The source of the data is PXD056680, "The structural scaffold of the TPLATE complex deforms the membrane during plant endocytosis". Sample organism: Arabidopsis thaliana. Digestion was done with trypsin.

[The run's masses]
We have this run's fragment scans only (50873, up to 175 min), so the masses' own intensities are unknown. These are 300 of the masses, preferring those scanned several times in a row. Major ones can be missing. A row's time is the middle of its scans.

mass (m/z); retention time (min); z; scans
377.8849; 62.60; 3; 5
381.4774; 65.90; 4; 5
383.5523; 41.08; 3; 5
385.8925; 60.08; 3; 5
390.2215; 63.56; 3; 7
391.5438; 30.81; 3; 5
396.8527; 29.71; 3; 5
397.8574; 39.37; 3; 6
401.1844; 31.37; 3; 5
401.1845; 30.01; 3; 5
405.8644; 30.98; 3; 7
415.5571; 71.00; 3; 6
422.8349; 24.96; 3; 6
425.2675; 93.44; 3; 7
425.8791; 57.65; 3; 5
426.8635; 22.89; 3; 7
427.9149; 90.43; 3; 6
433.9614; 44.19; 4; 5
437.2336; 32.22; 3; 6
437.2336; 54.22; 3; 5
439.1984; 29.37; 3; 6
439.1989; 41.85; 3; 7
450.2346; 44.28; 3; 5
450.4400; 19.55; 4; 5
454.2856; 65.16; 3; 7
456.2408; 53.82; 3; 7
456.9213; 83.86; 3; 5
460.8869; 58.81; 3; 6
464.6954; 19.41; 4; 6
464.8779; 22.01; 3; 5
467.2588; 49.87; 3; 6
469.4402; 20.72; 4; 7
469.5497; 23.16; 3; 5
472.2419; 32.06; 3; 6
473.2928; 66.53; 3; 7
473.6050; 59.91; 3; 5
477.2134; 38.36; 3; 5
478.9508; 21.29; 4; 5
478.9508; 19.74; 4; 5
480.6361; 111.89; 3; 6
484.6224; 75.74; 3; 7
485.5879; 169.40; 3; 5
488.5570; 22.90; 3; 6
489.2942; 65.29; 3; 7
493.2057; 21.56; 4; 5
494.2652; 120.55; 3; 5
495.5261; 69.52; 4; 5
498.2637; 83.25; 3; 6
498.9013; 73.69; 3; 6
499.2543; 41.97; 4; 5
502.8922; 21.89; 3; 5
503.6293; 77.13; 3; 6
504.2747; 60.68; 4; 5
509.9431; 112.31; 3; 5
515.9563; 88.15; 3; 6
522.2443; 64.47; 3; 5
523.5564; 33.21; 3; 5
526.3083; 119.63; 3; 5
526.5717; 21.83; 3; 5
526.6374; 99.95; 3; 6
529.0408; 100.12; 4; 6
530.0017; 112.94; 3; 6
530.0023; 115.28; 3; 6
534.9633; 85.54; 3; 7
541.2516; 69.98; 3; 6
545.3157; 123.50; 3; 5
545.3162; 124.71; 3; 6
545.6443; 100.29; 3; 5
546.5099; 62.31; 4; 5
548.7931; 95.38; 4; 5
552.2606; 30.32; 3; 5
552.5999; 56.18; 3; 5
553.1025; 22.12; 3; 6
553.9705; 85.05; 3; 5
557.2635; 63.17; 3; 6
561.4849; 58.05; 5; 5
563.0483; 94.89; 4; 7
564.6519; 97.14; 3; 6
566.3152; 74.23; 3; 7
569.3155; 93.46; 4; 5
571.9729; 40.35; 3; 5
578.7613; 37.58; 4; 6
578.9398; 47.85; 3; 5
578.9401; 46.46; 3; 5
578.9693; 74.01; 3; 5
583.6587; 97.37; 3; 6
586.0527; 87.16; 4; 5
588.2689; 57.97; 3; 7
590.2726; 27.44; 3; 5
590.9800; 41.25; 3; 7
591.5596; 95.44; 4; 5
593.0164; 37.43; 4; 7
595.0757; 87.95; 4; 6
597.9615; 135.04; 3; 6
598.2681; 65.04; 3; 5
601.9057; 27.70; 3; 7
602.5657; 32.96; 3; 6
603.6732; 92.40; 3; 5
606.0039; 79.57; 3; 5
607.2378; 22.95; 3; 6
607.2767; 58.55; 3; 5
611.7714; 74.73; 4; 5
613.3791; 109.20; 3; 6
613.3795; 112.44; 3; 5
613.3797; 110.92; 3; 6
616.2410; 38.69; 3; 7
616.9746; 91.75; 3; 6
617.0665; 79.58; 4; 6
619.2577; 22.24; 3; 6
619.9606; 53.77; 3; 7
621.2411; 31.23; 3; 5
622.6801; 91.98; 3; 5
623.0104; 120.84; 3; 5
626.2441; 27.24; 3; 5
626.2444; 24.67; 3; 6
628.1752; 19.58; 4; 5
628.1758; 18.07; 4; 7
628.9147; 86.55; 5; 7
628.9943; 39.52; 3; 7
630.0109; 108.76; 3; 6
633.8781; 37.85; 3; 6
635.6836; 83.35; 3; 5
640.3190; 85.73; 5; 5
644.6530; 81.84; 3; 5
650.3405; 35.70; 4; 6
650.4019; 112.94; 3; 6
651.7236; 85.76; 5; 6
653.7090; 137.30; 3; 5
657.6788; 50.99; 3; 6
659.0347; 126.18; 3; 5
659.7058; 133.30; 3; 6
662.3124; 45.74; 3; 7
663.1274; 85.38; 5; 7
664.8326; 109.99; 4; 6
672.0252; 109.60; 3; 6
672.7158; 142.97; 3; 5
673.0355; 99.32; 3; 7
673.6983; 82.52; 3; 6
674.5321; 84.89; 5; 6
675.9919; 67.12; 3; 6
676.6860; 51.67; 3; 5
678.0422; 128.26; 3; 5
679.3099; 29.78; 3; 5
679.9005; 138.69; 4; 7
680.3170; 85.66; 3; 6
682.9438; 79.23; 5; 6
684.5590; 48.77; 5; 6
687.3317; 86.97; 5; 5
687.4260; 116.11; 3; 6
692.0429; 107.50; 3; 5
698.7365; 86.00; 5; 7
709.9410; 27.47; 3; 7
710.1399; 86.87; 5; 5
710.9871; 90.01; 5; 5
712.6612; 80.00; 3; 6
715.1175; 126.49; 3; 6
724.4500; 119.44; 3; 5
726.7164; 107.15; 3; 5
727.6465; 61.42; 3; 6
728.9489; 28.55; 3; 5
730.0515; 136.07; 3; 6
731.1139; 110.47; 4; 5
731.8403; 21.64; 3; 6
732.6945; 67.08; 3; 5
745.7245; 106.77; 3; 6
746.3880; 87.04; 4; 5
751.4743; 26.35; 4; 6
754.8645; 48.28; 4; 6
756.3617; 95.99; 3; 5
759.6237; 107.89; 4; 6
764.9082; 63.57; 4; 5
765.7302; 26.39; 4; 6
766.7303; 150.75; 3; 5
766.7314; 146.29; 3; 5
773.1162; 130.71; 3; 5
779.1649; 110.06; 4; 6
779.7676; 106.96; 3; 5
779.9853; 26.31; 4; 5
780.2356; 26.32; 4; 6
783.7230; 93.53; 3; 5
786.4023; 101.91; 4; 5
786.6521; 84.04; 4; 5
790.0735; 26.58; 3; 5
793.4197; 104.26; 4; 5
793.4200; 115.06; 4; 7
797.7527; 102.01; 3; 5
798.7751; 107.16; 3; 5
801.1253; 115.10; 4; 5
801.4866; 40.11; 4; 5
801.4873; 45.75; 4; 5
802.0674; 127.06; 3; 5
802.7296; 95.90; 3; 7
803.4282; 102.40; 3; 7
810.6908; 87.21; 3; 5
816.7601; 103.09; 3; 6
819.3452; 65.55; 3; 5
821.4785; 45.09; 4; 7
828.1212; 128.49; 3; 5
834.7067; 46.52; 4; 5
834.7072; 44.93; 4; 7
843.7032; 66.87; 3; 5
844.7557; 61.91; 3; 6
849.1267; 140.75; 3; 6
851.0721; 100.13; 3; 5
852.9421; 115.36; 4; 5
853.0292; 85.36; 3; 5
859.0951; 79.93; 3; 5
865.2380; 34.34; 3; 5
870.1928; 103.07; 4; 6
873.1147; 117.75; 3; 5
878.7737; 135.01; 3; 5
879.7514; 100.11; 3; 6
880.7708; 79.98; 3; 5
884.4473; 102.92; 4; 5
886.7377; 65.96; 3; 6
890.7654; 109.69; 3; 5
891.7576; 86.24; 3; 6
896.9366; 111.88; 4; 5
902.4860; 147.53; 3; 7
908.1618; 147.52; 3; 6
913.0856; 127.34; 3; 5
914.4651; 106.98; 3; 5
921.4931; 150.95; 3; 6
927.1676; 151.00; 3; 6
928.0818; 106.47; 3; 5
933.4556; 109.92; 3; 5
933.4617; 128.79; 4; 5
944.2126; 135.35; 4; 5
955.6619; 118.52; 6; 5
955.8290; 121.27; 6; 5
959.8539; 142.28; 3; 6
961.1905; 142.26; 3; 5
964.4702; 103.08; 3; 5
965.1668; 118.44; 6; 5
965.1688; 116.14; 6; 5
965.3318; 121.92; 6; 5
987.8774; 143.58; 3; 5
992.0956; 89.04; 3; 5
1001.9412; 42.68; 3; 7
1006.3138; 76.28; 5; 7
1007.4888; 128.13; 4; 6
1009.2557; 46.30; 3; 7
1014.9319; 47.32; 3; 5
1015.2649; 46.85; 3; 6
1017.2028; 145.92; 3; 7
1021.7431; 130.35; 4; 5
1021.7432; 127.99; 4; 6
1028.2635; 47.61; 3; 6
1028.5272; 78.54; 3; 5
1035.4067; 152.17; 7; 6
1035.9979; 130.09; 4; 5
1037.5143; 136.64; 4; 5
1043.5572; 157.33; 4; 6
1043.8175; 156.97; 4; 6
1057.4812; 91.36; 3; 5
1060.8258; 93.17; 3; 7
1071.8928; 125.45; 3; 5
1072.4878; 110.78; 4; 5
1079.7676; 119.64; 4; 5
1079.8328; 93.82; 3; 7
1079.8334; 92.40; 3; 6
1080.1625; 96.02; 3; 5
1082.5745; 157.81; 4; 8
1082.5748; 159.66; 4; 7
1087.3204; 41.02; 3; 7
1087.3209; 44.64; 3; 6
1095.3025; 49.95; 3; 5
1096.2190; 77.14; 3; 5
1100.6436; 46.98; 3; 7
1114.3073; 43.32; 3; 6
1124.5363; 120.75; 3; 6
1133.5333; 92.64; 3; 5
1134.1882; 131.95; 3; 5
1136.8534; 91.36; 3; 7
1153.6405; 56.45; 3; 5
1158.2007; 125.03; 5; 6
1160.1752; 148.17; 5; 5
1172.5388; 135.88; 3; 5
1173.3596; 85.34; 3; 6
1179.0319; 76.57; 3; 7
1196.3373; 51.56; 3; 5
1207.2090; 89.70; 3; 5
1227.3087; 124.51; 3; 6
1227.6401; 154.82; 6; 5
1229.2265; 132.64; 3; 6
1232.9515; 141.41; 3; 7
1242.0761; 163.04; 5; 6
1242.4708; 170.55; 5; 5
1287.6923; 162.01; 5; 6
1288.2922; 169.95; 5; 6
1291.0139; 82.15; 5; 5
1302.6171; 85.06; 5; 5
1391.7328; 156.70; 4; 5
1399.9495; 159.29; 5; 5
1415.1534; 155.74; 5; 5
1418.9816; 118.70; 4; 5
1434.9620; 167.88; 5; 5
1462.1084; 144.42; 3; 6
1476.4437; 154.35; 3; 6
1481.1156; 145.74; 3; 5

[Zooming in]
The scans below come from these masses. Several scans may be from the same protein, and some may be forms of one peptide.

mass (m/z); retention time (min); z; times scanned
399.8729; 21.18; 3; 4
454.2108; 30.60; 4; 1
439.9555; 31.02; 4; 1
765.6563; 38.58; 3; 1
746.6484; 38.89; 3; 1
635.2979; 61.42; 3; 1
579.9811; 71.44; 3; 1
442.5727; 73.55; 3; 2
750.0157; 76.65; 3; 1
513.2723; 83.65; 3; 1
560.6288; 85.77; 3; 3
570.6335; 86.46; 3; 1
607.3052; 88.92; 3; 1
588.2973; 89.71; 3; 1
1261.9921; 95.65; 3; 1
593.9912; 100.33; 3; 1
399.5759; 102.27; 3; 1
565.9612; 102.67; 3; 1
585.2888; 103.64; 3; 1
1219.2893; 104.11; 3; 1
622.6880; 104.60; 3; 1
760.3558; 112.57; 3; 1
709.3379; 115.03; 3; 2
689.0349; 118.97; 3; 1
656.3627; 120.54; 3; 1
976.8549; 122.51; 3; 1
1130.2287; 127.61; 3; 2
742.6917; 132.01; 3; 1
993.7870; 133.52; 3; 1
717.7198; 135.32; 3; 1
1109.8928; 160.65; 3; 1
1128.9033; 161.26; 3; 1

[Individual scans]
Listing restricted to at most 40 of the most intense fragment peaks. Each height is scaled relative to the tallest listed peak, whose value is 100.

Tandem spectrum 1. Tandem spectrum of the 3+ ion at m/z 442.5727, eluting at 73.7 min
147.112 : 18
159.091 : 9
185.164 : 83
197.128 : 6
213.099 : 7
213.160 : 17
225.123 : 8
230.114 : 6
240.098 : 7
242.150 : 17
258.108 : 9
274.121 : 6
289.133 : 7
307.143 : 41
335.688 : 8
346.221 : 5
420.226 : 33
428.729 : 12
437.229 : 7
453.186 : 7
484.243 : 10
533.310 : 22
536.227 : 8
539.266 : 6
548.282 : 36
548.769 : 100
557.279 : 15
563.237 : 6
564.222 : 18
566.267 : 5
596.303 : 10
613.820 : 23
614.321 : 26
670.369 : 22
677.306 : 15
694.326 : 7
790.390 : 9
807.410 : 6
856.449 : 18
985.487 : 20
Peak annotations: 548.769 -> y8-NH3(2+) | 185.164 -> a2 | 307.143 -> y2 | 420.226 -> y3 | 614.321 -> y9(2+) isotope | 613.820 -> y9(2+) | 533.310 -> y4 | 670.369 -> y5 | 985.487 -> y7 | 147.112 -> y1 | 856.449 -> y6 | 242.150 -> internal-LQ | 213.160 -> b2 | 557.279 -> y8(2+) | 428.729 -> y6(2+) | 484.243 -> y7-H2O(2+) | 258.108 -> internal-QE | 159.091 -> imm W | 335.688 -> y5(2+) | 289.133 -> y2-H2O | 453.186 -> internal-EWH | 437.229 -> internal-WHI | 240.098 -> internal-QE-H2O | 230.114 -> internal-QE-CO | 274.121 -> internal-LC[Carbamidomethyl] | 566.267 -> internal-EWHI
Putative IDs:
  VLQEWHILC[Carbamidomethyl]K (99%)

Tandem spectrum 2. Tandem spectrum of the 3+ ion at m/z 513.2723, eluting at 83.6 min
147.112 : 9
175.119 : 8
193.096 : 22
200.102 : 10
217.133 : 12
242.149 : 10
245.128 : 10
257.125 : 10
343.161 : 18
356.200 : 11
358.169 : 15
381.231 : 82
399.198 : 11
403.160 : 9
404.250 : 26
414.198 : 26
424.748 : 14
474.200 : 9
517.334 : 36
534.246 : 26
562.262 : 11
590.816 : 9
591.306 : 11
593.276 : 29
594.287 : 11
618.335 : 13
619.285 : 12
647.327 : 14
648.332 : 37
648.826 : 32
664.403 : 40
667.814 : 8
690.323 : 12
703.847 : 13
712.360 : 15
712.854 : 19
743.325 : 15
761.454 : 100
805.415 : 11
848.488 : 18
Peak annotations: 761.454 -> y7 | 381.231 -> y7(2+) | 664.403 -> y6 | 517.334 -> y5 | 404.250 -> y4 | 848.488 -> y8 | 424.748 -> y8(2+) | 690.323 -> b7 | 619.285 -> b6 | 217.133 -> internal-PF-CO | 399.198 -> b4 | 562.262 -> b5 | 257.125 -> internal-QQ | 245.128 -> internal-PF | 200.102 -> internal-AQ | 147.112 -> y1
Putative IDs:
  AAQQYGASPFLSGLK (99%)

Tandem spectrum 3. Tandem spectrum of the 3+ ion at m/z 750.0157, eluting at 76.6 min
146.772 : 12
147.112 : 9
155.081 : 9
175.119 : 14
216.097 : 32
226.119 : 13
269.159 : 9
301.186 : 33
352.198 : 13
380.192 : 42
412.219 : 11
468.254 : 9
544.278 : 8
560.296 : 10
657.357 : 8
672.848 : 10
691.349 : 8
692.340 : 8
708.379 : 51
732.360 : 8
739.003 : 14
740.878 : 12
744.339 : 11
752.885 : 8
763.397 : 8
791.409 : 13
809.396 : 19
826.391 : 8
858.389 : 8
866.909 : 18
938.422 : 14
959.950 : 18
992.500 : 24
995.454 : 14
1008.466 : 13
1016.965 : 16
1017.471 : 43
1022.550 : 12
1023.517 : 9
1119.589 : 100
Peak annotations: 301.186 -> y3 | 216.097 -> b2 | 992.500 -> y9 | 809.396 -> y15(2+) | 959.950 -> y17(2+) | 866.909 -> y16(2+) | 1016.965 -> y18(2+) | 1008.466 -> y18-NH3(2+) | 744.339 -> parent-NH3(3+) | 412.219 -> y4-NH3 | 147.112 -> y1 | 858.389 -> y16-NH3(2+) | 544.278 -> y5 | 657.357 -> y6
Putative IDs:
  TNNWDNSSSHISFTIDQPGK (90%)

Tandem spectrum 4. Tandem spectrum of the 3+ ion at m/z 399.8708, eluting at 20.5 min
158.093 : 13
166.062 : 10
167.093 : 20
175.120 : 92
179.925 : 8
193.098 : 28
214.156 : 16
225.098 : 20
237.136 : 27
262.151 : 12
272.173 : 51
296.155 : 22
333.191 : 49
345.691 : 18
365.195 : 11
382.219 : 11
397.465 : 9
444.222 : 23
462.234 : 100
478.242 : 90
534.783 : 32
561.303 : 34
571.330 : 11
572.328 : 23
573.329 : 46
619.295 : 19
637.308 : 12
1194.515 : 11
Peak annotations: 462.234 -> y4 | 175.120 -> y1 | 333.191 -> y3 | 561.303 -> y5 | 237.136 -> b2 | 444.222 -> y4-H2O | 619.295 -> b6-H2O | 158.093 -> y1-NH3 | 637.308 -> b6 | 262.151 -> y2 | 365.195 -> b3
Putative IDs:
  VHQNGTVEASR (99%)

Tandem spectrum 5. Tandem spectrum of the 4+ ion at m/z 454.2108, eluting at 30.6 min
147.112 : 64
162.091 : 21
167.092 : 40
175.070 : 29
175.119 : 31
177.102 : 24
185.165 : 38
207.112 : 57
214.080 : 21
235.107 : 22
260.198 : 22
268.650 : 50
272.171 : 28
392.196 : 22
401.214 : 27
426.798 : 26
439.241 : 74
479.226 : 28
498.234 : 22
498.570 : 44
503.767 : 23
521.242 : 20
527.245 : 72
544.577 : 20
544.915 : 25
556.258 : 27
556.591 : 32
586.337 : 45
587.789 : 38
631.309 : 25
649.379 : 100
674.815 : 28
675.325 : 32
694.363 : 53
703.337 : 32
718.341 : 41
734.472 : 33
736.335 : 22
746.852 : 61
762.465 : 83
Peak annotations: 527.245 -> y14(3+) | 746.852 -> y13(2+) | 207.112 -> a2 | 586.337 -> y5 | 718.341 -> y12(2+) | 587.789 -> y9(2+) | 556.591 -> y15(3+) isotope | 175.119 -> y1 | 272.171 -> y2 | 674.815 -> y11(2+) | 479.226 -> y12(3+) | 556.258 -> y15(3+) | 631.309 -> y10(2+) | 498.234 -> y13(3+) | 235.107 -> b2 | 392.196 -> y9(3+)
Putative IDs:
  FSSGSSSHQEH[Carbamidomethyl]NSLPR (40%)
  FSSGSSSH[Carbamidomethyl]QEHNSLPR (25%)
  FSSGSSSHQE[Carbamidomethyl]HNSLPR (5%)
These differ only in where the modification sits.

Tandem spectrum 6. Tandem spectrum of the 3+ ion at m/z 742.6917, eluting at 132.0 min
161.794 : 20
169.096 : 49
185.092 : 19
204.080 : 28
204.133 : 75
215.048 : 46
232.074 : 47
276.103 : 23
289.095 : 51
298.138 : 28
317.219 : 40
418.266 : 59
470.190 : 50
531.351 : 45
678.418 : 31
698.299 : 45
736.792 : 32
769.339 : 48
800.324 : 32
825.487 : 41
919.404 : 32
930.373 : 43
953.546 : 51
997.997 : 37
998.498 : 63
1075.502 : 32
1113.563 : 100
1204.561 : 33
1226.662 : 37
Peak annotations: 204.133 -> y2 | 998.498 -> y18(2+) isotope | 418.266 -> y4 | 953.546 -> y8 | 289.095 -> internal-C[Carbamidomethyl]Q | 470.190 -> internal-PAEGD | 169.096 -> internal-PA | 232.074 -> b2 | 531.351 -> y5 | 825.487 -> y7 | 317.219 -> y3 | 997.997 -> y18(2+) | 1226.662 -> y10 | 800.324 -> b8 | 678.418 -> y6 | 204.080 -> a2 | 298.138 -> internal-PAE
Putative IDs:
  AC[Carbamidomethyl]PAEGDVEALC[Carbamidomethyl]QFFITIGK (99%)

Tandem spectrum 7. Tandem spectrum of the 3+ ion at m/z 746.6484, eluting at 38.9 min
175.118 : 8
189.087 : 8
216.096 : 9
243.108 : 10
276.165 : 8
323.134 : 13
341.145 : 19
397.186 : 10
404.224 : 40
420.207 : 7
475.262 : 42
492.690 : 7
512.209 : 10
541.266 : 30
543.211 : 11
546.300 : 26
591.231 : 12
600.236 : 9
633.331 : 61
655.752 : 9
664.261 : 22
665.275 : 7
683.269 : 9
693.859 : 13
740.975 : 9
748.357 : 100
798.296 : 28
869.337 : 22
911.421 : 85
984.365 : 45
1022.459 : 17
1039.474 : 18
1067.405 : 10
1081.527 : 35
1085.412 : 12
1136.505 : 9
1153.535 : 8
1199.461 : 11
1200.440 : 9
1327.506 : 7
Peak annotations: 748.357 -> y8 | 911.421 -> y9 | 633.331 -> y7 | 984.365 -> b11 | 475.262 -> y5 | 404.224 -> y4 | 798.296 -> b9 | 546.300 -> y6 | 869.337 -> b10 | 664.261 -> b14(2+) | 1039.474 -> y10 | 1022.459 -> y10-NH3 | 591.231 -> b13-H2O(2+) | 1085.412 -> b12 | 543.211 -> b12(2+) | 1199.461 -> b13 | 243.108 -> internal-NQ | 512.209 -> b5 | 397.186 -> b4 | 1067.405 -> b12-H2O | 683.269 -> b8 | 655.752 -> b14-NH3(2+) | 216.096 -> internal-TN | 600.236 -> b13(2+) | 740.975 -> parent-NH3(3+) | 1136.505 -> y11-NH3 | 189.087 -> b2 | 1153.535 -> y11 | 276.165 -> y2 | 175.118 -> y1 | 1327.506 -> b14 | 492.690 -> b11(2+)
Putative IDs:
  STAHDGGGDADTNQYDSAAGATR (99%)

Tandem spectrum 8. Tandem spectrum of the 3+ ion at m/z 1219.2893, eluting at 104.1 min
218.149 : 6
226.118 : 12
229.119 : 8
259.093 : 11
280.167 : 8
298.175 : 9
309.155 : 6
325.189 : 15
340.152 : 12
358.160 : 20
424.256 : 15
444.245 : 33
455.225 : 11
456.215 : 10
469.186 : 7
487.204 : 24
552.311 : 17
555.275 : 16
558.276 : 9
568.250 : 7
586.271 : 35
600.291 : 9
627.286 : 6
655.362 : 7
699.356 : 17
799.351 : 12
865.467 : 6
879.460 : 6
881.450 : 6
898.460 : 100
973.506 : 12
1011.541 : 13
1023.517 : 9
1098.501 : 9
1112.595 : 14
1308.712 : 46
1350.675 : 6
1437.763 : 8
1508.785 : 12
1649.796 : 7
Peak annotations: 898.460 -> y8 | 1308.712 -> y12 | 586.271 -> b5 | 444.245 -> y4 | 487.204 -> b4 | 358.160 -> b3 | 552.311 -> internal-PQVVQ | 699.356 -> b6 | 555.275 -> y5-NH3 | 424.256 -> internal-PQVV | 325.189 -> internal-PQV | 1112.595 -> y10 | 1011.541 -> y9 | 226.118 -> internal-PQ | 340.152 -> b3-H2O | 1508.785 -> y14 | 259.093 -> internal-EE | 455.225 -> internal-PTQQ | 298.175 -> internal-PVT | 558.276 -> a5 | 280.167 -> internal-PVT-H2O | 229.119 -> b2 | 1437.763 -> y13 | 218.149 -> y2
Putative IDs:
  EVEEVIPQVVQPTEQVDEVAEPVTIPTQQPEAK (90%)

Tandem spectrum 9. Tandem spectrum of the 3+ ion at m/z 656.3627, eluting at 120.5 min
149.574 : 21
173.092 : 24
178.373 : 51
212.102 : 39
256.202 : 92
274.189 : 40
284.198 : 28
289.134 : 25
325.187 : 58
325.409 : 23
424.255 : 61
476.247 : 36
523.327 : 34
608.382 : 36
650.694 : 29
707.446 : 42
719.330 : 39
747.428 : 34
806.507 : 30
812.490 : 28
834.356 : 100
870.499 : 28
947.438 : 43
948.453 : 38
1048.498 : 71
Peak annotations: 834.356 -> y7 | 256.202 -> a2 | 1048.498 -> y9 | 424.255 -> internal-PNIV | 325.187 -> internal-LPN | 947.438 -> y8 | 707.446 -> b6 | 274.189 -> y2 | 719.330 -> y6 | 212.102 -> internal-PN | 608.382 -> b5 | 476.247 -> y4 | 523.327 -> internal-PNIVV | 806.507 -> b7 | 650.694 -> parent-NH3(3+) | 284.198 -> b2
Putative IDs:
  [Carbamidomethyl]-ILPNIVVLTIDQDSDVR (70%)

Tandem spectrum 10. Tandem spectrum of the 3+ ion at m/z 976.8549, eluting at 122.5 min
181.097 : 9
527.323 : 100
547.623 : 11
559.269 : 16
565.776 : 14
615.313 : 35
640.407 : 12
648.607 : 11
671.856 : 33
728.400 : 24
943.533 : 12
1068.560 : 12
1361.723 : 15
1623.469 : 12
Peak annotations: 527.323 -> y5 | 615.313 -> b11(2+) | 671.856 -> b12(2+) | 728.400 -> b13(2+) | 565.776 -> b10(2+) | 640.407 -> y6
Putative IDs:
  IPC[Carbamidomethyl]VGPH[Carbamidomethyl]PTNVILLAC[Carbamidomethyl]DAFGVLPPVSK (25%)
  [Carbamidomethyl]-IPC[Carbamidomethyl]VGPHPTNVILLAC[Carbamidomethyl]DAFGVLPPVSK (10%)
These differ only in where the modification sits.

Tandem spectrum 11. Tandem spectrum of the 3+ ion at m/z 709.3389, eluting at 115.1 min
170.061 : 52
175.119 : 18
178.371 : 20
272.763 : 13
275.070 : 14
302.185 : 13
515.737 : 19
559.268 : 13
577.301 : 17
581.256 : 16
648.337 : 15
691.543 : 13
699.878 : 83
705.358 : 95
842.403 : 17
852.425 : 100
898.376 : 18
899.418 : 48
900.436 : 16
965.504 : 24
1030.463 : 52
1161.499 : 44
Peak annotations: 852.425 -> y8 | 705.358 -> y7 | 1030.463 -> b9 | 899.418 -> b8 | 1161.499 -> b10 | 965.504 -> y9 | 515.737 -> b9(2+) | 175.119 -> y1 | 577.301 -> y5 | 842.403 -> b7 | 581.256 -> b10(2+) | 648.337 -> y6
Putative IDs:
  TWH[Carbamidomethyl]GGFVGMMIFGASEVSR (50%)
  [Carbamidomethyl]-TWHGGFVGMMIFGASEVSR (15%)
These differ only in where the modification sits.

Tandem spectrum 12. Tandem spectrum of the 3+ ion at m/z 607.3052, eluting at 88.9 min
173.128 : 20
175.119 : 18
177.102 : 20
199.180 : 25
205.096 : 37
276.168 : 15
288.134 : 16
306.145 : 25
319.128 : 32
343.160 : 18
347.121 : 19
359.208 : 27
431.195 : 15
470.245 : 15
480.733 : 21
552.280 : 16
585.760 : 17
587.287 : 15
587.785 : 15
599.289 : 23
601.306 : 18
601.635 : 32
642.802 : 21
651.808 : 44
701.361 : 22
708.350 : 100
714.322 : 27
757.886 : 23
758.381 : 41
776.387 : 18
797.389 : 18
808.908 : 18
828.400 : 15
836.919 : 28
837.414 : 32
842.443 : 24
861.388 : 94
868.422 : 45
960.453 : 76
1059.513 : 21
Peak annotations: 708.350 -> y11(2+) | 861.388 -> y6 | 960.453 -> y7 | 651.808 -> y10(2+) | 758.381 -> y12(2+) isotope | 205.096 -> b2 | 837.414 -> y14(2+) isotope | 601.635 -> parent-NH3(3+) | 836.919 -> y14(2+) | 714.322 -> y5 | 306.145 -> b3 | 842.443 -> b8-H2O | 757.886 -> y12(2+) | 599.289 -> y4 | 480.733 -> y7(2+) | 642.802 -> y10-H2O(2+) | 1059.513 -> y8 | 177.102 -> a2 | 343.160 -> internal-ENV | 601.306 -> parent-H2O(3+) | 175.119 -> y1 | 288.134 -> b3-H2O | 276.168 -> y2 | 587.785 -> y9(2+) isotope | 431.195 -> y6(2+) | 470.245 -> y3 | 828.400 -> y14-NH3(2+) | 587.287 -> y9(2+)
Putative IDs:
  FGTVLENVVFDEH[Carbamidomethyl]TR (90%)

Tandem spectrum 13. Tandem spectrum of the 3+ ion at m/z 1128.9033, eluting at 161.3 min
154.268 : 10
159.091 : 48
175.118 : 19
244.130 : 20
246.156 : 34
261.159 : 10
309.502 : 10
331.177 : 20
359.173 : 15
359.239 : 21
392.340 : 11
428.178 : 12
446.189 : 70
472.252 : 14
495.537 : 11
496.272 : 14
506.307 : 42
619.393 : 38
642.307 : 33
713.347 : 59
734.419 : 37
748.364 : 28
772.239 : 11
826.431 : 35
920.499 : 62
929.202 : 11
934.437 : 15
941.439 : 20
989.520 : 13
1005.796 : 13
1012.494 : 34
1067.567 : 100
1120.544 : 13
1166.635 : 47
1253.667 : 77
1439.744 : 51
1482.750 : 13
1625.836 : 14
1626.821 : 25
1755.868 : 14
Peak annotations: 1067.567 -> y8 | 1253.667 -> y10 | 446.189 -> b4 | 920.499 -> y7 | 713.347 -> b7 | 1439.744 -> y11 | 159.091 -> imm W | 1166.635 -> y9 | 506.307 -> y4 | 619.393 -> y5 | 734.419 -> y6 | 826.431 -> b8 | 1012.494 -> b10 | 246.156 -> y2 | 642.307 -> b6 | 359.239 -> y3 | 244.130 -> b2 | 175.118 -> y1 | 359.173 -> internal-PGGF | 472.252 -> internal-PGGFL | 1625.836 -> y12 | 428.178 -> b4-H2O | 261.159 -> internal-FL
Putative IDs:
  [Carbamidomethyl]-VSSDPVAIDAPGGFLFEWWSVFWDIFIAR (40%)

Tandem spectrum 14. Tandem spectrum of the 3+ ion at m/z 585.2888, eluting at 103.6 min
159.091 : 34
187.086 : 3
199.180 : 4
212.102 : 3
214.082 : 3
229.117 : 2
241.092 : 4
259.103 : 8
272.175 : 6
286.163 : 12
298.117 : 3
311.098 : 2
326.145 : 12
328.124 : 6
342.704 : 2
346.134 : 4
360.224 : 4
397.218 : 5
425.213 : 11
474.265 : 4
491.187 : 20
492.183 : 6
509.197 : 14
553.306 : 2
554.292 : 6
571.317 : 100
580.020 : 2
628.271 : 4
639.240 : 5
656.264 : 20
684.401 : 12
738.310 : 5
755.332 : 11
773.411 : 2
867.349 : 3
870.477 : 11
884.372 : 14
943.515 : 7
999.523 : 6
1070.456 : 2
Peak annotations: 571.317 -> y5 | 159.091 -> imm W | 491.187 -> b4-H2O | 656.264 -> b5 | 884.372 -> b7 | 509.197 -> b4 | 684.401 -> y6 | 326.145 -> internal-PNN | 286.163 -> y5(2+) | 870.477 -> y7 | 425.213 -> internal-PNNV | 755.332 -> b6 | 259.103 -> b2 | 328.124 -> b3-H2O | 554.292 -> y5-NH3 | 999.523 -> y8 | 639.240 -> b5-NH3 | 738.310 -> b6-NH3 | 397.218 -> internal-WIP | 474.265 -> y4 | 360.224 -> y3 | 346.134 -> b3 | 628.271 -> a5 | 241.092 -> b2-H2O | 212.102 -> internal-PN | 867.349 -> b7-NH3 | 342.704 -> y6(2+) | 1070.456 -> b8 | 229.117 -> internal-VE
Putative IDs:
  [Carbamidomethyl]-NSSYFVEWIPNNVK (70%)

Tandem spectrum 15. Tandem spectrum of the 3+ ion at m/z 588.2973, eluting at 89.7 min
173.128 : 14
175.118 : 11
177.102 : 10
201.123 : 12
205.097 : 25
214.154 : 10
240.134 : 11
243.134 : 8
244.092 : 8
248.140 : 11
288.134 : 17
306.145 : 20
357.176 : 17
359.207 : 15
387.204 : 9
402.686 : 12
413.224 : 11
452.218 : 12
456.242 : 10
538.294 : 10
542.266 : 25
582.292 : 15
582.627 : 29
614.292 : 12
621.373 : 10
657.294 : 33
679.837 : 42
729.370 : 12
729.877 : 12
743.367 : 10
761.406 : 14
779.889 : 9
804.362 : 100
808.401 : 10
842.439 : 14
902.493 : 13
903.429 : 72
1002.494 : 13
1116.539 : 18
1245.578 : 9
Against scan 12, this peptide measures about 57.02 Da lighter. The peaks in common include that scan's b2, b3 and y1. Moved by the same mass, divided by the ion's charge: that scan's y3 to 413.224, y4 to 542.266, y5 to 657.294, y6 to 804.362, y6(2+) to 402.686.
Peak annotations: 804.362 -> y6 | 903.429 -> y7 | 679.837 -> y11(2+) | 657.294 -> y5 | 582.627 -> parent-H2O(3+) isotope | 205.097 -> b2 | 542.266 -> y4 | 306.145 -> b3 | 1116.539 -> y9 | 357.176 -> internal-LEN | 288.134 -> b3-H2O | 582.292 -> parent-H2O(3+) | 842.439 -> b8-H2O | 173.128 -> internal-TV-CO | 1002.494 -> y8 | 452.218 -> y7(2+) | 729.877 -> y12(2+) isotope | 614.292 -> y10-H2O(2+) | 729.370 -> y12(2+) | 201.123 -> internal-TV | 402.686 -> y6(2+) | 413.224 -> y3 | 175.118 -> y1 | 456.242 -> internal-VLEN | 808.401 -> y14(2+) | 177.102 -> a2 | 743.367 -> b7-H2O | 387.204 -> b4-H2O | 1245.578 -> y10 | 779.889 -> y13(2+) | 244.092 -> internal-EN | 243.134 -> internal-LE
Putative IDs:
  FGTVLENVVFDEHTR (99%)

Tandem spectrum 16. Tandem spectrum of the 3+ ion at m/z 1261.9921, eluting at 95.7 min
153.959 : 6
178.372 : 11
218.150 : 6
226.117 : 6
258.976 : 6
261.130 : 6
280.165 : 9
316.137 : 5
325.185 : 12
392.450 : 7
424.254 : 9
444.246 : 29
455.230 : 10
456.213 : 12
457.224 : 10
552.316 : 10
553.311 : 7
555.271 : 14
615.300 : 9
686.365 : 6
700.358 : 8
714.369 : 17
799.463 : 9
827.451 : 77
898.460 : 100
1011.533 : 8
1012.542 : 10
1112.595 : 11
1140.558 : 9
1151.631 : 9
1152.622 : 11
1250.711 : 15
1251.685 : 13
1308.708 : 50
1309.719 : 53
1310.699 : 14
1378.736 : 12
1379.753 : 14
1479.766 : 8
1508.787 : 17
Relative to scan 8, this peptide measures about 128.11 Da heavier. Shared peaks include that scan's y2, y4, y8, y9, y10, y12 and y14. Shifted by that mass: that scan's b4 to 615.300 (b5 here), b5 to 714.369 (b6 here), b6 to 827.451 (b7 here).
Peak annotations: 898.460 -> y8 | 827.451 -> b7 | 1309.719 -> y12 isotope | 1308.708 -> y12 | 444.246 -> y4 | 714.369 -> b6 | 1508.787 -> y14 | 1250.711 -> b11 | 555.271 -> y5-NH3 | 325.185 -> internal-PQV | 1378.736 -> b12 | 1112.595 -> y10 | 1012.542 -> y9 isotope | 552.316 -> internal-PQVVQ | 615.300 -> b5 | 424.254 -> internal-PQVV | 1151.631 -> b10 | 1011.533 -> y9 | 700.358 -> y6 | 218.150 -> y2 | 226.117 -> internal-PQ
Putative IDs:
  KEVEEVIPQVVQPTEQVDEVAEPVTIPTQQPEAK (90%)

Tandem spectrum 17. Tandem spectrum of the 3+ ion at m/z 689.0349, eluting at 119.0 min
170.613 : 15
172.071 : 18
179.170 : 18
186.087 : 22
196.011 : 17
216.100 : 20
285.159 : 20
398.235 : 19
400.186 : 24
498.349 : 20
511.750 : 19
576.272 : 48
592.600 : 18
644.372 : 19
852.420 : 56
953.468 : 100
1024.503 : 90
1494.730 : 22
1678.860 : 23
Peak annotations: 953.468 -> y8 | 1024.503 -> y9 | 852.420 -> y7 | 576.272 -> y5 | 400.186 -> b4-H2O | 216.100 -> b2 | 172.071 -> internal-GN
Putative IDs:
  TNTTILLGNIATYLNEGTR (90%)

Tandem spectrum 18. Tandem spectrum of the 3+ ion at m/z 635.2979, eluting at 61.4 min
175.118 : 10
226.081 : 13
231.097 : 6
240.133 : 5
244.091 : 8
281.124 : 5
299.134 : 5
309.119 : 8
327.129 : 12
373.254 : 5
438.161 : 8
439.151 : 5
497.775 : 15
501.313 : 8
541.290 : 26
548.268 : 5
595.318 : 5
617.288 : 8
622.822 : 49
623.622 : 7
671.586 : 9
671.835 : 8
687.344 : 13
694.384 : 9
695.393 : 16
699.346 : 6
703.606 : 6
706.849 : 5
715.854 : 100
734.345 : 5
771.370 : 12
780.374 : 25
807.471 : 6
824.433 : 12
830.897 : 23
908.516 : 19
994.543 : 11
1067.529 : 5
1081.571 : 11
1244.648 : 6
Peak annotations: 715.854 -> y12(2+) | 622.822 -> y10(2+) | 541.290 -> y9(2+) | 780.374 -> y13(2+) | 830.897 -> y14(2+) | 695.393 -> y5 | 497.775 -> y8(2+) | 226.081 -> b2-H2O | 687.344 -> y11(2+) | 771.370 -> y13-H2O(2+) | 327.129 -> b3-H2O | 824.433 -> y6 | 1081.571 -> y9 | 994.543 -> y8 | 175.118 -> y1 | 501.313 -> y4 | 244.091 -> b2 | 1244.648 -> y10 | 231.097 -> internal-TE | 706.849 -> y12-H2O(2+) | 373.254 -> y3
Putative IDs:
  ENTEGEYSGLEH[Carbamidomethyl]QVVR (90%)

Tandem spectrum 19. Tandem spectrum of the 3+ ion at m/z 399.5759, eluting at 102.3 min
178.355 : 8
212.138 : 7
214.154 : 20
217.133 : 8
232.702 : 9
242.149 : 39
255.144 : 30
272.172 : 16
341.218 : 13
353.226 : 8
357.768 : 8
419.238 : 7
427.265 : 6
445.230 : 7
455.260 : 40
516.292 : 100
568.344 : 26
Peak annotations: 516.292 -> y4 | 455.260 -> b4 | 242.149 -> b2 | 255.144 -> y2-NH3 | 568.344 -> b5 | 214.154 -> a2 | 272.172 -> y2 | 341.218 -> b3 | 419.238 -> y3 | 427.265 -> a4
Putative IDs:
  [Carbamidomethyl]-LAVNLIPFPR (75%)

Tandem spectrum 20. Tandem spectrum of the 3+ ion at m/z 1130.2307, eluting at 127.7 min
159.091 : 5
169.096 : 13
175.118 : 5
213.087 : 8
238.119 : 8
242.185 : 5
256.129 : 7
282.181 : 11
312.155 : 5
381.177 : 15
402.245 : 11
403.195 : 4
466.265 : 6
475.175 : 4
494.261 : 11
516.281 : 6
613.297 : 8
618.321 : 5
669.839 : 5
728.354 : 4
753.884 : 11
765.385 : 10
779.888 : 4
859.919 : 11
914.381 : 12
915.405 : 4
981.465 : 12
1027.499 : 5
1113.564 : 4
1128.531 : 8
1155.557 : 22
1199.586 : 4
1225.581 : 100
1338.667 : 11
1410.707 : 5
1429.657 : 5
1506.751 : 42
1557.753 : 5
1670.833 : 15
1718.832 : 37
Peak annotations: 1225.581 -> y10 | 1506.751 -> y13 | 1718.832 -> y15 | 1155.557 -> b9 | 1670.833 -> b14 | 381.177 -> internal-PDPA | 169.096 -> internal-PA | 981.465 -> y8 | 859.919 -> y15(2+) | 402.245 -> y3 | 494.261 -> internal-PDPAL | 282.181 -> internal-PAL | 1338.667 -> y11 | 753.884 -> y13(2+) | 765.385 -> y6 | 613.297 -> y10(2+) | 238.119 -> internal-PAS-H2O | 213.087 -> internal-PD | 1128.531 -> y9 | 256.129 -> internal-PAS | 516.281 -> internal-PASFL | 175.118 -> y1 | 1027.499 -> b8 | 618.321 -> y5 | 242.185 -> b2 | 159.091 -> imm W | 1557.753 -> b13 | 312.155 -> internal-PVD | 669.839 -> y11(2+) | 403.195 -> internal-PASF | 475.175 -> internal-QC[Carbamidomethyl]W
Putative IDs:
  LKPVDQC[Carbamidomethyl]WQPASFLPDPALPFSEFTDQVR (99%)

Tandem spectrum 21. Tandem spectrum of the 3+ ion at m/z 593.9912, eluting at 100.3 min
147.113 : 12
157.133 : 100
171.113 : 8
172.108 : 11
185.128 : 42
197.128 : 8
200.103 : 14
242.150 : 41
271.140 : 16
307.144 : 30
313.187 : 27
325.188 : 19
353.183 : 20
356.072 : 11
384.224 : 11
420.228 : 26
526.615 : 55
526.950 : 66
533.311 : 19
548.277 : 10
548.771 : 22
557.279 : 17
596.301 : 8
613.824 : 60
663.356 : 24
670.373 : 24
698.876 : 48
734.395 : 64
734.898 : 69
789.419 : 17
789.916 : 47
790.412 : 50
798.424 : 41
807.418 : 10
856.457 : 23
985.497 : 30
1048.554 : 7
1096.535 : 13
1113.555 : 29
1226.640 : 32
Against scan 1, this peptide measures about 454.26 Da heavier. Recurring here: that scan's y2, y3, y4, y5, y6, y7, y8(2+) and y9(2+).
Peak annotations: 157.133 -> a2 | 734.898 -> y12(2+) isotope | 734.395 -> y12(2+) | 613.824 -> y9(2+) | 790.412 -> y13-NH3(2+) isotope | 698.876 -> y11(2+) | 789.916 -> y13-NH3(2+) | 185.128 -> b2 | 242.150 -> internal-LQ | 798.424 -> y13(2+) | 1226.640 -> y9 | 985.497 -> y7 | 307.144 -> y2 | 1113.555 -> y8 | 313.187 -> b3 | 420.228 -> y3 | 670.373 -> y5 | 663.356 -> y10(2+) | 856.457 -> y6 | 548.771 -> y8-NH3(2+) | 533.311 -> y4 | 789.419 -> y13-H2O(2+) | 557.279 -> y8(2+) | 271.140 -> internal-QAA | 200.103 -> internal-QA | 1096.535 -> y8-NH3 | 147.113 -> y1 | 172.108 -> internal-QA-CO | 384.224 -> b4 | 548.277 -> y8-H2O(2+) | 171.113 -> internal-AV
Putative IDs:
  ALQAAVLQEWHILC[Carbamidomethyl]K (99%)

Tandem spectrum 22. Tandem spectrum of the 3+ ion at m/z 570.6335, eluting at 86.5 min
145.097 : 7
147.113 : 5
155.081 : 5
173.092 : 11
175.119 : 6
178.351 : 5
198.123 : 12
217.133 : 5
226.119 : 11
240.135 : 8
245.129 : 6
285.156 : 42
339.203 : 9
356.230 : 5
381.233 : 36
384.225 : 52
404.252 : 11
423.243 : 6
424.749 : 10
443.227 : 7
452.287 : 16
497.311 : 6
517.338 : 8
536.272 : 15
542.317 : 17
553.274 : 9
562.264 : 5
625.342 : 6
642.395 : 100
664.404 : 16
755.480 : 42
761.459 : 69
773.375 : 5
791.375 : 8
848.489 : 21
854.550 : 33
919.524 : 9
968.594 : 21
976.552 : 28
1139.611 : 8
Relative to scan 2, the neutral mass is about 172.08 Da heavier. The peaks in common include that scan's y1, y4, y5, y6, y7, y7(2+), y8 and y8(2+). Shifted by that mass: scan 2's b6 to 791.375 (b8 here).
Peak annotations: 761.459 -> y7 | 381.233 -> y7(2+) | 976.552 -> y10 | 848.489 -> y8 | 664.404 -> y6 | 404.252 -> y4 | 226.119 -> b3-H2O | 173.092 -> b2 | 424.749 -> y8(2+) | 553.274 -> b6-H2O | 919.524 -> y9 | 1139.611 -> y11 | 791.375 -> b8 | 517.338 -> y5 | 145.097 -> a2 | 443.227 -> b5 | 245.129 -> internal-PF | 625.342 -> y12-H2O(2+) | 217.133 -> internal-PF-CO | 155.081 -> b2-H2O | 147.113 -> y1
Putative IDs:
  ATAAQQYGASPFLSGLK (99%)

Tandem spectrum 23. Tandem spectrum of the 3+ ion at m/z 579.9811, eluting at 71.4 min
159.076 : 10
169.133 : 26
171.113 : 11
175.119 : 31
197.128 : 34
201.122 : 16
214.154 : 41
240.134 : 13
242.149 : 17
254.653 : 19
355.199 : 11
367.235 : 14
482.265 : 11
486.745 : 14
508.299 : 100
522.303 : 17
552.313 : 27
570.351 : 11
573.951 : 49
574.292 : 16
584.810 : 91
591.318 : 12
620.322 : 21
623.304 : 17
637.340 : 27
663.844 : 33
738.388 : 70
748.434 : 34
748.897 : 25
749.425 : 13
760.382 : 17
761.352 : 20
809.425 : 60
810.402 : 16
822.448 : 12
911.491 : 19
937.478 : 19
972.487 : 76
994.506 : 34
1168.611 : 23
Peak annotations: 508.299 -> y4 | 584.810 -> y10(2+) | 972.487 -> y8 | 738.388 -> y6 | 809.425 -> y7 | 214.154 -> a2 | 197.128 -> internal-PV | 748.434 -> b8-H2O | 663.844 -> y12(2+) | 175.119 -> y1 | 552.313 -> b6-H2O | 637.340 -> y5 | 169.133 -> internal-PV-CO | 748.897 -> y14(2+) | 1168.611 -> y10 | 620.322 -> y11(2+) | 911.491 -> b9-H2O | 254.653 -> y4(2+) | 242.149 -> b2 | 201.122 -> internal-LS | 486.745 -> y8(2+) | 749.425 -> b8-NH3 | 171.113 -> internal-LG | 355.199 -> internal-SAPV | 482.265 -> b5-NH3 | 159.076 -> internal-SA
Putative IDs:
  QLGLSAPVYATEPVHR (99%)

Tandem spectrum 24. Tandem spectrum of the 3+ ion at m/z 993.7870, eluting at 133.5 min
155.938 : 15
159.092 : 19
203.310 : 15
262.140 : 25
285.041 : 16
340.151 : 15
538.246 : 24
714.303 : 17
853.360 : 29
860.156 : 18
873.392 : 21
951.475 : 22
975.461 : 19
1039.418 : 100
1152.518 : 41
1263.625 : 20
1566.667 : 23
Peak annotations: 1039.418 -> y9 | 1152.518 -> y10 | 853.360 -> y7 | 262.140 -> y2 | 538.246 -> y4 | 1566.667 -> y14 | 873.392 -> b8 | 159.092 -> imm W
Putative IDs:
  VEDSIEEAIQWLDGNQLGEADEFEDK (90%)

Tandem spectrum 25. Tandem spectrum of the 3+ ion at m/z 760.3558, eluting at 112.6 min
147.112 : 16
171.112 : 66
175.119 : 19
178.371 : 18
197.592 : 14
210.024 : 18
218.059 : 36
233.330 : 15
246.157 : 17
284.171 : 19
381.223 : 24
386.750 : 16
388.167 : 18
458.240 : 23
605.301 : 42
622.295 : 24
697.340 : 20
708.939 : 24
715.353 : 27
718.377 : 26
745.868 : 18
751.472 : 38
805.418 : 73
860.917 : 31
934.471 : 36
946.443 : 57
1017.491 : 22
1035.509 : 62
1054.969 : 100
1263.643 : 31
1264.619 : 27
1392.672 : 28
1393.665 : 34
Peak annotations: 1054.969 -> y19(2+) | 805.418 -> y7 | 171.112 -> b2 | 1035.509 -> y9 | 946.443 -> y17(2+) | 605.301 -> y5 | 934.471 -> y8 | 218.059 -> internal-GC[Carbamidomethyl] | 1393.665 -> y12 isotope | 1263.643 -> y11 | 1392.672 -> y12 | 718.377 -> y6 | 458.240 -> y4 | 1017.491 -> y9-H2O | 284.171 -> y2 | 388.167 -> b4 | 147.112 -> y1
Putative IDs:
  AVGC[Carbamidomethyl]GDLDVEDLTESLFSSHK (99%)

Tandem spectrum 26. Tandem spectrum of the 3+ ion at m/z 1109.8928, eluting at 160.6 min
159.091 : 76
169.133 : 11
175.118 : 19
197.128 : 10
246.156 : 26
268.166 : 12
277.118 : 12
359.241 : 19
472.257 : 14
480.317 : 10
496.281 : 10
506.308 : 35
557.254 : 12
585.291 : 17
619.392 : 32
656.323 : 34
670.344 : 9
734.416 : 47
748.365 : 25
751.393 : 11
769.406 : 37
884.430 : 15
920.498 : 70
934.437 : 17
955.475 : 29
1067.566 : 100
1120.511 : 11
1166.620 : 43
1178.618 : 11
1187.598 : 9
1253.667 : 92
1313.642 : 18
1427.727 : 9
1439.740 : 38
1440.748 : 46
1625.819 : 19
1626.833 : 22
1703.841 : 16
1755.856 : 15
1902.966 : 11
Peak annotations: 1067.566 -> y8 | 1253.667 -> y10 | 159.091 -> imm W | 920.498 -> y7 | 734.416 -> y6 | 1440.748 -> y11 isotope | 1166.620 -> y9 | 1439.740 -> y11 | 769.406 -> b8 | 506.308 -> y4 | 656.323 -> b7 | 619.392 -> y5 | 955.475 -> b10 | 246.156 -> y2 | 1626.833 -> y12 isotope | 1625.819 -> y12 | 175.118 -> y1 | 359.241 -> y3 | 1313.642 -> b14 | 585.291 -> b6 | 884.430 -> b9 | 472.257 -> internal-PGGFL | 277.118 -> internal-FE | 268.166 -> internal-PVA | 169.133 -> internal-PV-CO | 751.393 -> b8-H2O | 197.128 -> internal-PV
Putative IDs:
  VSSDPVAIDAPGGFLFEWWSVFWDIFIAR (99%)

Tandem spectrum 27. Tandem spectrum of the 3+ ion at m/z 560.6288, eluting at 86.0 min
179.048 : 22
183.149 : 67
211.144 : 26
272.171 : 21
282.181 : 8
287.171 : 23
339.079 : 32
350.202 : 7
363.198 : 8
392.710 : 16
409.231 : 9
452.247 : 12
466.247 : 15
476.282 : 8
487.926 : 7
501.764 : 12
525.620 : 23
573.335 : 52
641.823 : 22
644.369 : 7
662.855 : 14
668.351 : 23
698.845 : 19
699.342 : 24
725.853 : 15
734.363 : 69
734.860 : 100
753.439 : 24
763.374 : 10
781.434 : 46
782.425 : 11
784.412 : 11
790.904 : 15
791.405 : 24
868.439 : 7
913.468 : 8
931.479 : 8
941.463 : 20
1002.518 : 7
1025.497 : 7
Peak annotations: 573.335 -> y5 | 287.171 -> y5(2+) | 476.282 -> y4 | 363.198 -> y3 | 644.369 -> y6
Putative IDs:
  LH[Carbamidomethyl]FFMVGFAPLTSR (20%)
  [Carbamidomethyl]-LHFFMVGFAPLTSR (15%)
  LHFFM[Carbamidomethyl]VGFAPLTSR (5%)
These differ only in where the modification sits.

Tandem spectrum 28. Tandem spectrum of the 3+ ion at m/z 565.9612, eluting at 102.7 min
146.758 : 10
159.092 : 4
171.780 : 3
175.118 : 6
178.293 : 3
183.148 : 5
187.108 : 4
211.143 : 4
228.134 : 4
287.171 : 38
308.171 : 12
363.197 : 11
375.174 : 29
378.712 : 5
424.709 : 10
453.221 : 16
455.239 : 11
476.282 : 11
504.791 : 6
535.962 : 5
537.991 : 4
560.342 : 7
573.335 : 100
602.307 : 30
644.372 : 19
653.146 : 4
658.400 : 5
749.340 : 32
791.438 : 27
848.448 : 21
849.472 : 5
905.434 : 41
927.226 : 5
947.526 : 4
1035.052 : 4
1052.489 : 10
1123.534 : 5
Peak annotations: 573.335 -> y5 | 905.434 -> b7 | 287.171 -> y5(2+) | 749.340 -> b5 | 602.307 -> b4 | 375.174 -> b5(2+) | 791.438 -> y7 | 644.372 -> y6 | 453.221 -> b7(2+) | 308.171 -> b2 | 476.282 -> y4 | 455.239 -> b3 | 363.197 -> y3 | 424.709 -> b6(2+) | 1052.489 -> b8 | 175.118 -> y1 | 183.148 -> internal-PL-CO | 1123.534 -> b9 | 947.526 -> y9 | 211.143 -> internal-PL
Putative IDs:
  [Carbamidomethyl]-LHFFM[Oxidation]VGFAPLTSR (45%)
  LH[Carbamidomethyl]FFM[Oxidation]VGFAPLTSR (30%)
These differ only in where the modification sits.

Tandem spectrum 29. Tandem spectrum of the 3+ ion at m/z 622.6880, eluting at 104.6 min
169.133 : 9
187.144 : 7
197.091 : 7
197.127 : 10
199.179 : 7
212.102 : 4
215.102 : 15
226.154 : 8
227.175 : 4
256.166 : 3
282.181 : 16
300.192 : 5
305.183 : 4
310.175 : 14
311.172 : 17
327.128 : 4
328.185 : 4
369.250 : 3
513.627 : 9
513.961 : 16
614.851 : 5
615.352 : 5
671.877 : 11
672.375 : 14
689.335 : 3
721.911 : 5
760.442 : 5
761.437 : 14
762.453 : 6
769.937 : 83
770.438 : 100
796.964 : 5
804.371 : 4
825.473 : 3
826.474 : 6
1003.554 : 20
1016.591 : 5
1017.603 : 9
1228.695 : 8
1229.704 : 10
Peak annotations: 770.438 -> y14(2+) isotope | 769.937 -> y14(2+) | 1003.554 -> y9 | 311.172 -> internal-PVN | 513.961 -> y14(3+) isotope | 215.102 -> b2 | 672.375 -> y12(2+) isotope | 310.175 -> b3-H2O | 761.437 -> y14-NH3(2+) | 671.877 -> y12(2+) | 1229.704 -> y11 isotope | 197.127 -> internal-PV | 513.627 -> y14(3+) | 169.133 -> internal-PV-CO | 1228.695 -> y11 | 226.154 -> internal-PK | 197.091 -> b2-H2O | 826.474 -> y15(2+) | 615.352 -> y11(2+) isotope | 300.192 -> a3 | 614.851 -> y11(2+) | 305.183 -> y3 | 328.185 -> b3 | 212.102 -> internal-NP
Putative IDs:
  [Acetyl]-ATIPVNPKPFLNNLTGK (90%)

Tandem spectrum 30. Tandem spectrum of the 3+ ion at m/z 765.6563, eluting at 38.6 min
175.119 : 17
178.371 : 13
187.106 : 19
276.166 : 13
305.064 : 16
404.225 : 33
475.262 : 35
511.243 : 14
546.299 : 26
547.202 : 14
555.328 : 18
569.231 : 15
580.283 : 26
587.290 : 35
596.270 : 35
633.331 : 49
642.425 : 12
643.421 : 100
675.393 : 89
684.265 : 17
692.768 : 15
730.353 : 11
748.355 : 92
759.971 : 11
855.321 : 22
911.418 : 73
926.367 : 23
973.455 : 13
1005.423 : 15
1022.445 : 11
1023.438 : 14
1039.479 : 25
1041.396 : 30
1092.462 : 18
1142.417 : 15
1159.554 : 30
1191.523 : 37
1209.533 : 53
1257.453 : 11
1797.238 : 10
Compared with scan 7, this peptide measures about 57.02 Da heavier. Shared peaks include scan 7's y2, y4, y5, y6, y7, y8, y9 and y10. Shifted by that mass, divided by the ion's charge: that scan's b5 to 569.231, b9 to 855.321, b10 to 926.367, b14(2+) to 692.768.
Peak annotations: 748.355 -> y8 | 911.418 -> y9 | 633.331 -> y7 | 475.262 -> y5 | 404.225 -> y4 | 546.299 -> y6 | 1039.479 -> y10 | 926.367 -> b10 | 855.321 -> b9 | 175.119 -> y1 | 569.231 -> b5 | 692.768 -> b14(2+) | 511.243 -> y10-H2O(2+) | 276.166 -> y2 | 1022.445 -> y10-NH3 | 759.971 -> parent-NH3(3+) | 730.353 -> y8-H2O
Putative IDs:
  STAH[Carbamidomethyl]DGGGDADTNQYDSAAGATR (50%)
  [Carbamidomethyl]-STAHDGGGDADTNQYDSAAGATR (10%)
  STAHD[Carbamidomethyl]GGGDADTNQYDSAAGATR (5%)
These differ only in where the modification sits.

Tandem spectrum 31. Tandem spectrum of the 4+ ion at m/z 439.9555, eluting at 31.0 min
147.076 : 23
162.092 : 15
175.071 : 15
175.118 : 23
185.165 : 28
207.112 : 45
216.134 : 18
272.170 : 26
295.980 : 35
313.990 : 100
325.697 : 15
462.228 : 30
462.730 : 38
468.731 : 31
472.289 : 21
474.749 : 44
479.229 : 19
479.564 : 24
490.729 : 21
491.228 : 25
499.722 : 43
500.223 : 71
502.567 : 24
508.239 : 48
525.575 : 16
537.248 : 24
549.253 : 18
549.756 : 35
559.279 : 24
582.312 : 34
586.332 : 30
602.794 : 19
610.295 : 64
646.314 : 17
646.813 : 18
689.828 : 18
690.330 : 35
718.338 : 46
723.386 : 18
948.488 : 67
Peak annotations: 508.239 -> y14(3+) | 718.338 -> y13(2+) | 207.112 -> a2 | 586.332 -> y5 | 272.170 -> y2 | 559.279 -> y9(2+) | 479.564 -> y13(3+) isotope | 537.248 -> y15(3+) | 175.118 -> y1 | 472.289 -> y4 | 479.229 -> y13(3+) | 602.794 -> y10(2+) | 723.386 -> y6 | 689.828 -> y12(2+) | 646.813 -> y11(2+) isotope | 646.314 -> y11(2+)
Putative IDs:
  FSSGSSSHQEHNSLPR (99%)

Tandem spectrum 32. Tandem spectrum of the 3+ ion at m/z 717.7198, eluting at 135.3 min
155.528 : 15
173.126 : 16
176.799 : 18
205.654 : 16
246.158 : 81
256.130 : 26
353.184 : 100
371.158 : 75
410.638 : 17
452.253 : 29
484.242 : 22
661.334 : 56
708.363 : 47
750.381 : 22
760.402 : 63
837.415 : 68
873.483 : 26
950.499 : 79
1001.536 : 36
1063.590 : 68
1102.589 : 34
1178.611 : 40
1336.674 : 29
Peak annotations: 353.184 -> b3 | 760.402 -> y6 | 661.334 -> y5 | 1001.536 -> y8 | 1102.589 -> y9 | 452.253 -> b4 | 873.483 -> y7
Putative IDs:
  [Gln->pyro-Glu]-QLQVIDQQITQLVTEQQR (90%)

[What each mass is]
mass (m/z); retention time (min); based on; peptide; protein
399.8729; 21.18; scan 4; VHQNGTVEASR; At1g13730 (Q9LMX6)
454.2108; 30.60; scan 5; FSSGSSSHQEH[Carbamidomethyl]NSLPR (only a guess); BHLH129, if the peptide is right
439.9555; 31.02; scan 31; FSSGSSSHQEHNSLPR; BHLH129
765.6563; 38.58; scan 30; STAH[Carbamidomethyl]DGGGDADTNQYDSAAGATR (uncertain); BHLH129, if the peptide is right
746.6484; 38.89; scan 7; STAHDGGGDADTNQYDSAAGATR; BHLH129
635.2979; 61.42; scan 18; ENTEGEYSGLEH[Carbamidomethyl]QVVR; IDH5
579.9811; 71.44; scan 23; QLGLSAPVYATEPVHR; CPSF100
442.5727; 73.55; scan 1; VLQEWHILC[Carbamidomethyl]K; TPLATE
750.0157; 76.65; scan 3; TNNWDNSSSHISFTIDQPGK; BHLH129
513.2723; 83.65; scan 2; AAQQYGASPFLSGLK; TPLATE
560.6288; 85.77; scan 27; LH[Carbamidomethyl]FFMVGFAPLTSR (only a guess); TUBB7 (or a close relative), if the peptide is right
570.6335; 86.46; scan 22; ATAAQQYGASPFLSGLK; TPLATE
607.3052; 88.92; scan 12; FGTVLENVVFDEH[Carbamidomethyl]TR; PCK1 (or a close relative)
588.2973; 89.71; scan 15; FGTVLENVVFDEHTR; PCK1 (or a close relative)
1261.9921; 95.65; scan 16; KEVEEVIPQVVQPTEQVDEVAEPVTIPTQQPEAK; At1g13730 (Q9LMX6)
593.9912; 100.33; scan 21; ALQAAVLQEWHILC[Carbamidomethyl]K; TPLATE
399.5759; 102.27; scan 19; [Carbamidomethyl]-LAVNLIPFPR (uncertain); TUBB7 (or a close relative), if the peptide is right
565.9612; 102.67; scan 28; [Carbamidomethyl]-LHFFM[Oxidation]VGFAPLTSR (only a guess); TUBB7 (or a close relative), if the peptide is right
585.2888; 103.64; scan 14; [Carbamidomethyl]-NSSYFVEWIPNNVK (uncertain); TUBB7 (or a close relative), if the peptide is right
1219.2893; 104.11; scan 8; EVEEVIPQVVQPTEQVDEVAEPVTIPTQQPEAK; At1g13730 (Q9LMX6)
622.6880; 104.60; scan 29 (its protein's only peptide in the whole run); [Acetyl]-ATIPVNPKPFLNNLTGK; At4g30220 (rests on one peptide)
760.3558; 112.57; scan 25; AVGC[Carbamidomethyl]GDLDVEDLTESLFSSHK; SEC10a (or a close relative)
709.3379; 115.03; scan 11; TWH[Carbamidomethyl]GGFVGMMIFGASEVSR (only a guess); TPLATE, if the peptide is right
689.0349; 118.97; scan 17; TNTTILLGNIATYLNEGTR; CTEXP
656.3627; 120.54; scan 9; [Carbamidomethyl]-ILPNIVVLTIDQDSDVR (uncertain); CTEXP, if the peptide is right
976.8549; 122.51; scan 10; IPC[Carbamidomethyl]VGPH[Carbamidomethyl]PTNVILLAC[Carbamidomethyl]DAFGVLPPVSK (only a guess); PCK1, if the peptide is right
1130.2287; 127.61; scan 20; LKPVDQC[Carbamidomethyl]WQPASFLPDPALPFSEFTDQVR; S-ACP-DES6
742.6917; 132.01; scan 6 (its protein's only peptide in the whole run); AC[Carbamidomethyl]PAEGDVEALC[Carbamidomethyl]QFFITIGK; EIF(ISO)4G2 (rests on one peptide)
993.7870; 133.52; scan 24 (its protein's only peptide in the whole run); VEDSIEEAIQWLDGNQLGEADEFEDK; HSP70-2 (rests on one peptide)
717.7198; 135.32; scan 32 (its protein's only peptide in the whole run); [Gln->pyro-Glu]-QLQVIDQQITQLVTEQQR; SMC3 (rests on one peptide)
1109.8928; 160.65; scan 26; VSSDPVAIDAPGGFLFEWWSVFWDIFIAR; LUG
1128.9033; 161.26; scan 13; [Carbamidomethyl]-VSSDPVAIDAPGGFLFEWWSVFWDIFIAR (only a guess); LUG, if the peptide is right

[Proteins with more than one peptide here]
- Scans 1, 2, 21 and 22: 4 peptides of Protein TPLATE (TPLATE, F4J8D3). These scans cover residues 952-968 and 1154-1168 of its 1176 residues. Scan 11 may belong here too.
- Scans 3, 7 and 31: 3 peptides of Transcription factor bHLH129 (BHLH129, Q9ZW81). These scans cover residues 9-31, 132-147 and 173-192 of its 297 residues. Scans 5 and 30 may belong here too.
- Scans 4, 8 and 16: 3 peptides of At1g13730 (At1g13730, Q9LMX6). These scans cover residues 144-177 and 418-428 of its 428 residues.